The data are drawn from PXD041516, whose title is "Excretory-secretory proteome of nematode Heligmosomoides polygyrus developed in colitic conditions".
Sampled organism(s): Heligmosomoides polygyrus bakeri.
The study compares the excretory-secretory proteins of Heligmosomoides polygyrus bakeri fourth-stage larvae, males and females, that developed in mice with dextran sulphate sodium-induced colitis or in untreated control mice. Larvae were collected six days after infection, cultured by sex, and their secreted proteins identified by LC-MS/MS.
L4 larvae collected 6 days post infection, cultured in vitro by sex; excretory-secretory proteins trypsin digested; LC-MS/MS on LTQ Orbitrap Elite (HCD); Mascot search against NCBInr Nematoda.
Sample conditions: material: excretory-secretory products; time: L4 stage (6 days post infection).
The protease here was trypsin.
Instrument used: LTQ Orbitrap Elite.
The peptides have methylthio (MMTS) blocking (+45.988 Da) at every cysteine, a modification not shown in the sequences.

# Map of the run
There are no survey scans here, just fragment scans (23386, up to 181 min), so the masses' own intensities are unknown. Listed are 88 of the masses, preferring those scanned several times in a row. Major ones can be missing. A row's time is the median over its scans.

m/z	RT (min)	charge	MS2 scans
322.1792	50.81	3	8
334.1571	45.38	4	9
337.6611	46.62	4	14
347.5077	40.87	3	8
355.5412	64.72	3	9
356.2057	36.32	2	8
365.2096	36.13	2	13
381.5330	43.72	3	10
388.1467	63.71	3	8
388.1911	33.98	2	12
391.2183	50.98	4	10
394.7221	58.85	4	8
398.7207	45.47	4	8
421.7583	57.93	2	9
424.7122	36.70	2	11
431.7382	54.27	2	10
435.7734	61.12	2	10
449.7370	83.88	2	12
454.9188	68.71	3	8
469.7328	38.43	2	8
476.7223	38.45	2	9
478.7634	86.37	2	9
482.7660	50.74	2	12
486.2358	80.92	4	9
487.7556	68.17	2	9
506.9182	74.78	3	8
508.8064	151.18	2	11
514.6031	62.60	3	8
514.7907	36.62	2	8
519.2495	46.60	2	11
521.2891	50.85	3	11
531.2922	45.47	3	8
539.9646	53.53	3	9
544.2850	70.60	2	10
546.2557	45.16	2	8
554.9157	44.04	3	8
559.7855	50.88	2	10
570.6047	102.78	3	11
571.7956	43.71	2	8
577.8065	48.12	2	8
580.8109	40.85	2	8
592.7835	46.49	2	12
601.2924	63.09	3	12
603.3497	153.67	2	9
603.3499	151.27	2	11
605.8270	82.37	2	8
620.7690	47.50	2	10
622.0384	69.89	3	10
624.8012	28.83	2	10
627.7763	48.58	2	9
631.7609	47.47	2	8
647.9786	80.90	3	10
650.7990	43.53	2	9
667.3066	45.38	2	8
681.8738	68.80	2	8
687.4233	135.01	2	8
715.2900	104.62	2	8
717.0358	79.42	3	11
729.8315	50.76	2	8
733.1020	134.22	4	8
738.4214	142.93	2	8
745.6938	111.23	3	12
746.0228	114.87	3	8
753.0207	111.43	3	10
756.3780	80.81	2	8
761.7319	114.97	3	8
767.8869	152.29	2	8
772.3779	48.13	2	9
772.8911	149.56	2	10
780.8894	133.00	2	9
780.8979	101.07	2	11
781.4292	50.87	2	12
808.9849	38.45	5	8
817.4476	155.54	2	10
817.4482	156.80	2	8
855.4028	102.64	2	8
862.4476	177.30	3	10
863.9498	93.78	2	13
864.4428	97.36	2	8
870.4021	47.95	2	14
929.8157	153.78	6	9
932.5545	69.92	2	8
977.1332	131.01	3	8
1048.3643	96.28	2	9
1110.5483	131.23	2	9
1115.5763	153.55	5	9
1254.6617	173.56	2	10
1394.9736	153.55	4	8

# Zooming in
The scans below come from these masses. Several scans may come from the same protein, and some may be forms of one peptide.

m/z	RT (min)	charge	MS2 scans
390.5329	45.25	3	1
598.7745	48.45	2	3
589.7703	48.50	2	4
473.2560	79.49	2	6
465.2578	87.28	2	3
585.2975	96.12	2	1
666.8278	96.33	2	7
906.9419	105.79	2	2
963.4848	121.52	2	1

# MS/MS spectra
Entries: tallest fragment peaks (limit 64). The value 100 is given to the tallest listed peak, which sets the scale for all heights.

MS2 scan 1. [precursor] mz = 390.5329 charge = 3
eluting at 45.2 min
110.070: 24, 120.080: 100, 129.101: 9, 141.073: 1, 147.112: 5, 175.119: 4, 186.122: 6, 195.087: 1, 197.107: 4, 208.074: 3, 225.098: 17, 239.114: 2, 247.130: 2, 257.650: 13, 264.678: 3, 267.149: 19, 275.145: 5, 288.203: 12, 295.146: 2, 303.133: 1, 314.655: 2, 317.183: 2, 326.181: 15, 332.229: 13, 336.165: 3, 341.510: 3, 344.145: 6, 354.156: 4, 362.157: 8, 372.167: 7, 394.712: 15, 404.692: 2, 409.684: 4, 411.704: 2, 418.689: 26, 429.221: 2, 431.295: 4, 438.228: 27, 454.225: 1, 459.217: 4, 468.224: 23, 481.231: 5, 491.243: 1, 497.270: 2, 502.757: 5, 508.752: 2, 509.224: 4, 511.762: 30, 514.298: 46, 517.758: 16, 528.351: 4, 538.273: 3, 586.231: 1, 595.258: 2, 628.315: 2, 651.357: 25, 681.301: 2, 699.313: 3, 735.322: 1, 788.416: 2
ID: FFSHHPELR
Posterior probability: 0.99
Alternatives: none
Assignments:
110.070 imm. H
120.080 imm. F
175.119 y1+
225.098 SH internal
257.650 y4++
267.149 a2+
288.203 y2+
295.146 b2+
326.181 y5++
341.510 y8+++
344.145 SHH-H2O internal
354.156 FSH-H2O internal
362.157 SHH internal
372.167 FSH internal
394.712 y6++
429.221 y7-H2O++
438.228 y7++
497.270 y4-NH3+
502.757 y8-H2O++
509.224 FSHH internal
511.762 y8++
514.298 y4+
651.357 y5+
788.416 y6+

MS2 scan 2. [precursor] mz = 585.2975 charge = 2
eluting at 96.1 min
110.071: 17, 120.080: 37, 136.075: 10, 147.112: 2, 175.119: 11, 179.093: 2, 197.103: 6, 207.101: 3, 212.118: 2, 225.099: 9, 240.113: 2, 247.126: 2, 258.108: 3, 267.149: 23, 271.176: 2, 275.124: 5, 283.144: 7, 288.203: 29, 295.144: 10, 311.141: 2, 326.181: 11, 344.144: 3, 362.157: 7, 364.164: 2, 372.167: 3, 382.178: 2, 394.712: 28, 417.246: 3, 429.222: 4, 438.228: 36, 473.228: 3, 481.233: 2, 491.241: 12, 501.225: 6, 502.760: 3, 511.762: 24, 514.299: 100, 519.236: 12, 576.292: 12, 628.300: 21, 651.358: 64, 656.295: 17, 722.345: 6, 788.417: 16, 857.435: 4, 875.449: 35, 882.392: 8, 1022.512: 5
Same neutral mass as scan 1, in a different charge state, but 51 min later. Recurring here: that scan's y2+, y4+, y5+, y5++, y6+, y6++, y7++ and y8++.
ID: FFSHHPELR
Posterior probability: 0.99
Alternatives: none
Assignments:
110.071 imm. H
120.080 imm. F
175.119 y1+
197.103 SH-CO internal
225.099 SH internal
267.149 a2+
271.176 y2-NH3+
275.124 HH internal
288.203 y2+
295.144 b2+
326.181 y5++
344.144 SHH-H2O internal
362.157 SHH internal
364.164 b3-H2O+
372.167 FSH internal
382.178 b3+
394.712 y6++
417.246 y3+
429.222 y7-H2O++
438.228 y7++
491.241 a4+
501.225 b4-H2O+
502.760 y8-H2O++
511.762 y8++
514.299 y4+
519.236 b4+
576.292 parent-H2O++
628.300 a5+
651.358 y5+
656.295 b5+
788.417 y6+
857.435 y7-H2O+
875.449 y7+
882.392 b7+
1022.512 y8+

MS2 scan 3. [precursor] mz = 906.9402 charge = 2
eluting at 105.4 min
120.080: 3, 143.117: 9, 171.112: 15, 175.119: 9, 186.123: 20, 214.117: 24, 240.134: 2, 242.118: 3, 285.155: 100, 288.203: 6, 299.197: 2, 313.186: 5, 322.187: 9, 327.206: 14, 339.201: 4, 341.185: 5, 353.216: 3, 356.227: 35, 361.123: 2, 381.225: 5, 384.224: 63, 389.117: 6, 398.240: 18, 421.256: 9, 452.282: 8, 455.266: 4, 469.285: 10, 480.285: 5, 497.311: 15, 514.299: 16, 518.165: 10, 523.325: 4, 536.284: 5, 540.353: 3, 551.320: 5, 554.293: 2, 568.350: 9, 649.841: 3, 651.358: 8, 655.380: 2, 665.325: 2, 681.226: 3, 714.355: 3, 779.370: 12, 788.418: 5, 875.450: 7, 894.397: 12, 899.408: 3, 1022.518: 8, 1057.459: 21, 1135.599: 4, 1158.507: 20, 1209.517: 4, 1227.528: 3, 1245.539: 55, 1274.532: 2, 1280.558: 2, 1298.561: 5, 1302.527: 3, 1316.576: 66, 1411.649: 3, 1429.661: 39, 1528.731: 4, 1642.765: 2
ID: AVNVLASTYDNEDVFR
Posterior probability: 0.99
Alternatives: none
Assignments:
120.080 imm. F
143.117 a2+
171.112 b2+
175.119 y1+
186.123 VN-CO internal
214.117 VN internal
285.155 b3+
313.186 VNV internal
322.187 y2+
327.206 NVL internal
356.227 a4+
384.224 b4+
398.240 NVLA internal
421.256 y3+
480.285 b5-NH3+
497.311 b5+
536.284 y4+
540.353 a6+
551.320 b6-NH3+
568.350 b6+
655.380 b7+
665.325 y5+
779.370 y6+
894.397 y7+
1057.459 y8+
1158.507 y9+
1227.528 y10-H2O+
1245.539 y10+
1298.561 y11-H2O+
1316.576 y11+
1411.649 y12-H2O+
1429.661 y12+
1528.731 y13+
1642.765 y14+

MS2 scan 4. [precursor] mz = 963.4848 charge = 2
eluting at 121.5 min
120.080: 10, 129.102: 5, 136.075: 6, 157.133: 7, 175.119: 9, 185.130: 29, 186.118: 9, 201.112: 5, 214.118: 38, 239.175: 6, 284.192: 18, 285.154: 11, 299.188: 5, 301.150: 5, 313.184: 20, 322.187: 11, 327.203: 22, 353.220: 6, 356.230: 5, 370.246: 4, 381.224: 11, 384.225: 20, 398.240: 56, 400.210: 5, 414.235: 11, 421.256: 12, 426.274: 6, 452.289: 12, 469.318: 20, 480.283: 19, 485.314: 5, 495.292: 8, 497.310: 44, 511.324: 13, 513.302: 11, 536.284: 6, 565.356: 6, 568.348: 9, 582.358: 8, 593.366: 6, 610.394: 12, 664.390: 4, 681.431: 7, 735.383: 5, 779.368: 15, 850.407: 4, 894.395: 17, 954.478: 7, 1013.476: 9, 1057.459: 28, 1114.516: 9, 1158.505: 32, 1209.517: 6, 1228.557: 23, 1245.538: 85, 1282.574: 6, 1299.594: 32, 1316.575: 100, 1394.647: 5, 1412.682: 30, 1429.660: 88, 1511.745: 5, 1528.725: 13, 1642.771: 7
Relative to scan 3, this peptide measures about 113.09 Da heavier. The peaks in common include that scan's y7+, y8+, y9+, y10+, y11+, y12+, y13+ and y14+. Shifted by that mass: that scan's b3+ to 398.240 (b4+ here), b4+ to 497.310 (b5+ here), b5+ to 610.394 (b6+ here), b6+ to 681.431 (b7+ here).
ID: LAVNVLASTYDNEDVFR
Posterior probability: 0.99
Alternatives: none
Assignments:
120.080 imm. F
136.075 imm. Y
157.133 a2+
175.119 y1+
185.130 b2+
214.118 VN internal
285.154 AVN internal
322.187 y2+
327.203 NVL internal
370.246 a4+
384.225 AVNV internal
398.240 b4+
421.256 y3+
426.274 VNVL internal
480.283 b5-NH3+
497.310 b5+
536.284 y4+
593.366 b6-NH3+
610.394 b6+
681.431 b7+
779.368 y6+
894.395 y7+
954.478 parent-H2O++
1057.459 y8+
1158.505 y9+
1245.538 y10+
1316.575 y11+
1429.660 y12+
1528.725 y13+
1642.771 y14+

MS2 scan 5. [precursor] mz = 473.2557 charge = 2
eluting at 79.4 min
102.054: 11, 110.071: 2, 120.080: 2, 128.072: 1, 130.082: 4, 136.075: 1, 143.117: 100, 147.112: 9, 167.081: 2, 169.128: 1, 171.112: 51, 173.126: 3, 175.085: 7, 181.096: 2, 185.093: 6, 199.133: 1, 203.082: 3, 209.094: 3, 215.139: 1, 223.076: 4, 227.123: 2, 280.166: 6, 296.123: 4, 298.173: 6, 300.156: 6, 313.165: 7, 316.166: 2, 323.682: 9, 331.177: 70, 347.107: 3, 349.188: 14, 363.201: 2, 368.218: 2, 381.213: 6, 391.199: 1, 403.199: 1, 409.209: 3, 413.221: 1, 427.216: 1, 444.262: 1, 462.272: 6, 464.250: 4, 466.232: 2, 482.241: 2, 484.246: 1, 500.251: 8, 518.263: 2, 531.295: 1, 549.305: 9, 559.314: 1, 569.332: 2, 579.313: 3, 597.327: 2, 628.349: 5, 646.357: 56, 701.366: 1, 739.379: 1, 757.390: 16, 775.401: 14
ID: GLEPSLW[Oxidation]K
Posterior probability: 0.90
Alternatives: none
Assignments:
102.054 imm. E
143.117 a2+
147.112 y1+
167.081 PS-H2O internal
171.112 b2+
185.093 PS internal
300.156 b3+
316.166 LW[Oxidation] internal
323.682 y5++
331.177 y2-H2O+
349.188 y2+
403.199 SLW[Oxidation] internal
427.216 LEPS internal
444.262 y3-H2O+
462.272 y3+
464.250 parent-H2O++
466.232 b5-H2O+
484.246 b5+
500.251 PSLW[Oxidation] internal
531.295 y4-H2O+
549.305 y4+
569.332 a6+
579.313 b6-H2O+
597.327 b6+
628.349 y5-H2O+
646.357 y5+
757.390 y6-H2O+
775.401 y6+

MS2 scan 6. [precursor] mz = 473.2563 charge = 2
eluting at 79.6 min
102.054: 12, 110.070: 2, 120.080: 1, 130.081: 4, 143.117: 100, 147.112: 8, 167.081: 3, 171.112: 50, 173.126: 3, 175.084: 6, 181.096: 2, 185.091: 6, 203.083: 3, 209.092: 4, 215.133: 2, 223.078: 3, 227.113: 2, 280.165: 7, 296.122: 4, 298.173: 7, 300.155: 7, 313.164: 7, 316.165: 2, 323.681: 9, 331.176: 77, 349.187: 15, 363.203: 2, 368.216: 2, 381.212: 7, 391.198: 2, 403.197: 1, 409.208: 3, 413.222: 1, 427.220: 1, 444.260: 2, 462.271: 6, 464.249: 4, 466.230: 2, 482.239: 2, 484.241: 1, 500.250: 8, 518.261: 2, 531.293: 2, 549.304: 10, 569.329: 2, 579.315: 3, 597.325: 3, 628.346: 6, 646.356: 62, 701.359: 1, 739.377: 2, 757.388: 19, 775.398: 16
Same precursor as scan 5 and at about the same time. The peaks in common include that scan's b6+, y1+, y2+, y3+, y4+, y5+, y5++ and y6+.
ID: GLEPSLW[Oxidation]K
Posterior probability: 0.90
Alternatives: none
Assignments:
102.054 imm. E
143.117 a2+
147.112 y1+
167.081 PS-H2O internal
171.112 b2+
185.091 PS internal
300.155 b3+
316.165 LW[Oxidation] internal
323.681 y5++
331.176 y2-H2O+
349.187 y2+
403.197 SLW[Oxidation] internal
427.220 LEPS internal
444.260 y3-H2O+
462.271 y3+
464.249 parent-H2O++
466.230 b5-H2O+
484.241 b5+
500.250 PSLW[Oxidation] internal
531.293 y4-H2O+
549.304 y4+
569.329 a6+
579.315 b6-H2O+
597.325 b6+
628.346 y5-H2O+
646.356 y5+
757.388 y6-H2O+
775.398 y6+

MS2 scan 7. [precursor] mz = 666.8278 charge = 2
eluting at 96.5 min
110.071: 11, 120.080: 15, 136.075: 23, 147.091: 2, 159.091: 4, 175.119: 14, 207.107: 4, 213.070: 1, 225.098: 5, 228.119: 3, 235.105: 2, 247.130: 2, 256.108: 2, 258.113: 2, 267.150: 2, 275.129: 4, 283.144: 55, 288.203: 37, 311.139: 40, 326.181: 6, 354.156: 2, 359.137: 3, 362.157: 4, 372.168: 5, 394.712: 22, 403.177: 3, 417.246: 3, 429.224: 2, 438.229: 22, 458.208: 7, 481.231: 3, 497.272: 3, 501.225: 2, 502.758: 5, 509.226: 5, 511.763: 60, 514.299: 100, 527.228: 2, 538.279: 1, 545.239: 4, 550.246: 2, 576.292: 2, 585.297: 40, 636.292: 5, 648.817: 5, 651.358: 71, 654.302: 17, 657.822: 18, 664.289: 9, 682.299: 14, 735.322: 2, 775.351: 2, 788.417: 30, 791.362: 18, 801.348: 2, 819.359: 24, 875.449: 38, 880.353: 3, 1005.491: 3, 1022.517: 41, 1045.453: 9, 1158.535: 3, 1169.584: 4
Relative to scan 2, the neutral mass is about 163.06 Da heavier. The peaks in common include that scan's y5+, y5++, y6+, y6++, y7+, y7++, y8+ and y8++. Moved by the same mass: scan 2's b2+ to 458.208 (b3+ here), b3+ to 545.239 (b4+ here), b4+ to 682.299 (b5+ here), b5+ to 819.359 (b6+ here), b7+ to 1045.453 (b8+ here).
ID: YFFSHHPELR
Posterior probability: 0.99
Alternatives: none
Assignments:
110.071 imm. H
120.080 imm. F
136.075 imm. Y
175.119 y1+
225.098 SH internal
283.144 a2+
288.203 y2+
311.139 b2+
326.181 y5++
354.156 FSH-H2O internal
362.157 SHH internal
372.168 FSH internal
394.712 y6++
417.246 y3+
429.224 y7-H2O++
438.229 y7++
458.208 b3+
497.272 y4-NH3+
502.758 y8-H2O++
509.226 FSHH internal
511.763 y8++
514.299 y4+
527.228 b4-H2O+
545.239 b4+
576.292 y9-H2O++
585.297 y9++
651.358 y5+
654.302 a5+
657.822 parent-H2O++
664.289 b5-H2O+
682.299 b5+
788.417 y6+
791.362 a6+
801.348 b6-H2O+
819.359 b6+
875.449 y7+
1005.491 y8-NH3+
1022.517 y8+
1045.453 b8+
1158.535 b9+
1169.584 y9+

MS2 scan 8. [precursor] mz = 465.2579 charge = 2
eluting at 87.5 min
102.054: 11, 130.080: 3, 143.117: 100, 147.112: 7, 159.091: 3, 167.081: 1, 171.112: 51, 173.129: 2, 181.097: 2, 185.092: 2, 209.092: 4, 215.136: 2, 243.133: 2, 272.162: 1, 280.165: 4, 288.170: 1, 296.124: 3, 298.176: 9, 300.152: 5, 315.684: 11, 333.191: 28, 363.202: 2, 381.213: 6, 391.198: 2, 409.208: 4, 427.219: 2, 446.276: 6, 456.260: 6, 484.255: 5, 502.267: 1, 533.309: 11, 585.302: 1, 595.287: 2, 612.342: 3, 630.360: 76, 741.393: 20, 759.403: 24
Against scan 5, this peptide measures about 16.00 Da lighter. Shared peaks include that scan's b2+, b3+ and y1+. Shifted by that mass, divided by the ion's charge: scan 5's y2+ to 333.191, y3+ to 446.276, y4+ to 533.309, y5+ to 630.360, y5++ to 315.684.
ID: GLEPSLWK
Posterior probability: 0.99
Alternatives: none
Assignments:
102.054 imm. E
143.117 a2+
147.112 y1+
159.091 imm. W
167.081 PS-H2O internal
171.112 b2+
185.092 PS internal
243.133 LE internal
272.162 a3+
280.165 PSL-H2O internal
298.176 PSL internal
300.152 b3+
315.684 y5++
333.191 y2+
427.219 LEPS internal
446.276 y3+
484.255 PSLW internal
533.309 y4+
630.360 y5+
741.393 y6-H2O+
759.403 y6+

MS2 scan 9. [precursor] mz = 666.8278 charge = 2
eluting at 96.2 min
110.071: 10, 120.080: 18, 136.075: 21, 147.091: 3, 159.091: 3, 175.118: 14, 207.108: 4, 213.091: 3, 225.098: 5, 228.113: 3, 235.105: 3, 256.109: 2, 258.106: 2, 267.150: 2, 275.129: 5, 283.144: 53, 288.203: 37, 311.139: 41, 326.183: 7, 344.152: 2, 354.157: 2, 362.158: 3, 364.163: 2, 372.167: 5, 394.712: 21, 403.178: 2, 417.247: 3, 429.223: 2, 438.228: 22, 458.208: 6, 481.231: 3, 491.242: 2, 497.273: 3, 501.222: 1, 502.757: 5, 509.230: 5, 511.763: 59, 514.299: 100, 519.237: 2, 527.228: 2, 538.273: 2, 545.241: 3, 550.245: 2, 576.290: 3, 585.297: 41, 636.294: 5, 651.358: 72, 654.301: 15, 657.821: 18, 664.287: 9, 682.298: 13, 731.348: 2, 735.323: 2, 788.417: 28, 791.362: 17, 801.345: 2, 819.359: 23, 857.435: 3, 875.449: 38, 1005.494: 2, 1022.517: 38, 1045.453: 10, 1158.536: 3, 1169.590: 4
Same precursor as scan 7 and at about the same time. The peaks in common include scan 7's y6+, y6++, y7+, y7++, y8+, y8++, y9+ and y9++.
ID: YFFSHHPELR
Posterior probability: 0.99
Alternatives: none
Assignments:
110.071 imm. H
120.080 imm. F
136.075 imm. Y
175.118 y1+
225.098 SH internal
283.144 a2+
288.203 y2+
311.139 b2+
326.183 y5++
354.157 FSH-H2O internal
362.158 SHH internal
364.163 HPE internal
372.167 FSH internal
394.712 y6++
417.247 y3+
429.223 y7-H2O++
438.228 y7++
458.208 b3+
497.273 y4-NH3+
501.222 HHPE internal
502.757 y8-H2O++
509.230 FSHH internal
511.763 y8++
514.299 y4+
519.237 FFSH internal
527.228 b4-H2O+
545.241 b4+
576.290 y9-H2O++
585.297 y9++
651.358 y5+
654.301 a5+
657.821 parent-H2O++
664.287 b5-H2O+
682.298 b5+
788.417 y6+
791.362 a6+
801.345 b6-H2O+
819.359 b6+
857.435 y7-H2O+
875.449 y7+
1005.494 y8-NH3+
1022.517 y8+
1045.453 b8+
1158.536 b9+
1169.590 y9+

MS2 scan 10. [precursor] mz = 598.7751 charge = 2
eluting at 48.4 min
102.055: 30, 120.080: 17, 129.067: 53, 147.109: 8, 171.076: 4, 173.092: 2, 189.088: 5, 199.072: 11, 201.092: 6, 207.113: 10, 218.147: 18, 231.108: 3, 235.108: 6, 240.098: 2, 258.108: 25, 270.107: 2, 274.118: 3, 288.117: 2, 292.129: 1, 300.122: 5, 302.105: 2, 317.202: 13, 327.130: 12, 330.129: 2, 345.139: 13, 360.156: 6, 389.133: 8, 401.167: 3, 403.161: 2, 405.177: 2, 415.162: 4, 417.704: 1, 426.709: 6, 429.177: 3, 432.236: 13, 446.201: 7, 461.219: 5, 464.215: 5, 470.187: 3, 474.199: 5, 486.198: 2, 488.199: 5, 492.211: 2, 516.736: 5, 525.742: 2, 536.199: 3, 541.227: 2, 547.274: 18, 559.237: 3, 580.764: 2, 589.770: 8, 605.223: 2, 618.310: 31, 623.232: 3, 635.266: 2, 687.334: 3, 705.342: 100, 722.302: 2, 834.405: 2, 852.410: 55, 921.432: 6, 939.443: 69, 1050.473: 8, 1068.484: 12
ID: GAESFSADDVAK
Posterior probability: 0.99
Alternatives: none
Assignments:
102.055 imm. E
120.080 imm. F
129.067 b2+
207.113 SF-CO internal
218.147 y2+
235.108 SF internal
240.098 b3-H2O+
258.108 b3+
270.107 AES-H2O internal
288.117 AES internal
327.130 b4-H2O+
330.129 DDV internal
345.139 b4+
389.133 SADD internal
401.167 ADDV internal
417.704 y8-H2O++
426.709 y8++
461.219 y9-H2O++
464.215 a5+
474.199 b5-H2O+
492.211 b5+
525.742 y10-H2O++
547.274 y5+
589.770 parent-H2O++
618.310 y6+
687.334 y7-H2O+
705.342 y7+
834.405 y8-H2O+
852.410 y8+
921.432 y9-H2O+
939.443 y9+
1050.473 y10-H2O+
1068.484 y10+

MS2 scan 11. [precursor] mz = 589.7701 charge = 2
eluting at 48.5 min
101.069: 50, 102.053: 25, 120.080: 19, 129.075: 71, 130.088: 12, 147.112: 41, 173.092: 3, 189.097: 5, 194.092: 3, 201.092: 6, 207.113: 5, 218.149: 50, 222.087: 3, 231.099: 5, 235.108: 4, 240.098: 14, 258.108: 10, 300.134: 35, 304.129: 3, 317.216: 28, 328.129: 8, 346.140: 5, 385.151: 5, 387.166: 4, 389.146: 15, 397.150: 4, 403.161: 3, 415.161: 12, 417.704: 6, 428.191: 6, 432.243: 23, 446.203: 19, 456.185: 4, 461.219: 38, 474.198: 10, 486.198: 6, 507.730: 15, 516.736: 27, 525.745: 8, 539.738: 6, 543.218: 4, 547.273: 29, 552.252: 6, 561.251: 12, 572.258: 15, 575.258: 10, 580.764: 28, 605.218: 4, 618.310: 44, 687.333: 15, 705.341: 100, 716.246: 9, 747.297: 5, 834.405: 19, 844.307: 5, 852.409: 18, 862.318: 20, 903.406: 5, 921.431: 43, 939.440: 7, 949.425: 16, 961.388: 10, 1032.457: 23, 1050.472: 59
Relative to scan 10, this peptide measures about 18.01 Da lighter. The peaks in common include that scan's b3+, y2+, y5+, y6+, y7+ and y8+. Moved by the same mass: scan 10's b5+ to 474.198, y9+ to 921.431, y10+ to 1050.472.
ID: GAES[Dehydrated]FSADDVAK
Posterior probability: 0.75
Alternatives: GAE[Dehydrated]SFSADDVAK (0.10)
Assignments for the first candidate:
101.069 a2+
120.080 imm. F
130.088 y1-NH3+
147.112 y1+
207.113 FS-CO internal
218.149 y2+
235.108 FS internal
240.098 b3-H2O+
258.108 b3+
304.129 S[Dehydrated]FS internal
317.216 y3+
328.129 ES[Dehydrated]F-H2O internal
346.140 ES[Dehydrated]F internal
417.704 y8-H2O++
432.243 y4+
446.203 a5+
456.185 b5-H2O+
461.219 y9++
474.198 b5+
516.736 y10-H2O++
525.745 y10++
543.218 b6-H2O+
547.273 y5+
552.252 y11-H2O++
561.251 y11++
580.764 parent-H2O++
618.310 y6+
687.333 y7-H2O+
705.341 y7+
747.297 b8+
834.405 y8-H2O+
844.307 b9-H2O+
852.409 y8+
862.318 b9+
921.431 y9+
961.388 b10+
1032.457 y10-H2O+
1050.472 y10+

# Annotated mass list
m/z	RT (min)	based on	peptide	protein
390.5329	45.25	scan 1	FFSHHPELR	GLOBIN domain-containing protein (A0A183FL83)
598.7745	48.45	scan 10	GAESFSADDVAK	GLOBIN domain-containing protein (A0A183FL83)
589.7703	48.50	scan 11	GAES[Dehydrated]FSADDVAK (site uncertain)	GLOBIN domain-containing protein (A0A183FL83)
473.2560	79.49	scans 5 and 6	GLEPSLW[Oxidation]K	GLOBIN domain-containing protein (A0A183FL83)
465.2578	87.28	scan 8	GLEPSLWK	GLOBIN domain-containing protein (A0A183FL83)
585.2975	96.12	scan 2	FFSHHPELR	GLOBIN domain-containing protein (A0A183FL83)
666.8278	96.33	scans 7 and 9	YFFSHHPELR	GLOBIN domain-containing protein (A0A183FL83)
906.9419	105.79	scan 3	AVNVLASTYDNEDVFR	GLOBIN domain-containing protein (A0A183FL83)
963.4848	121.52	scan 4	LAVNVLASTYDNEDVFR	GLOBIN domain-containing protein (A0A183FL83)

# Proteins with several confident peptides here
- Scans 1, 2, 3, 4, 5, 6, 7, 8, 9, 10 and 11: 6 peptides of GLOBIN domain-containing protein (HPBE_LOCUS7986, A0A183FL83). These scans cover residues 25-34, 39-50, 63-79 and 93-100 of its 148 residues.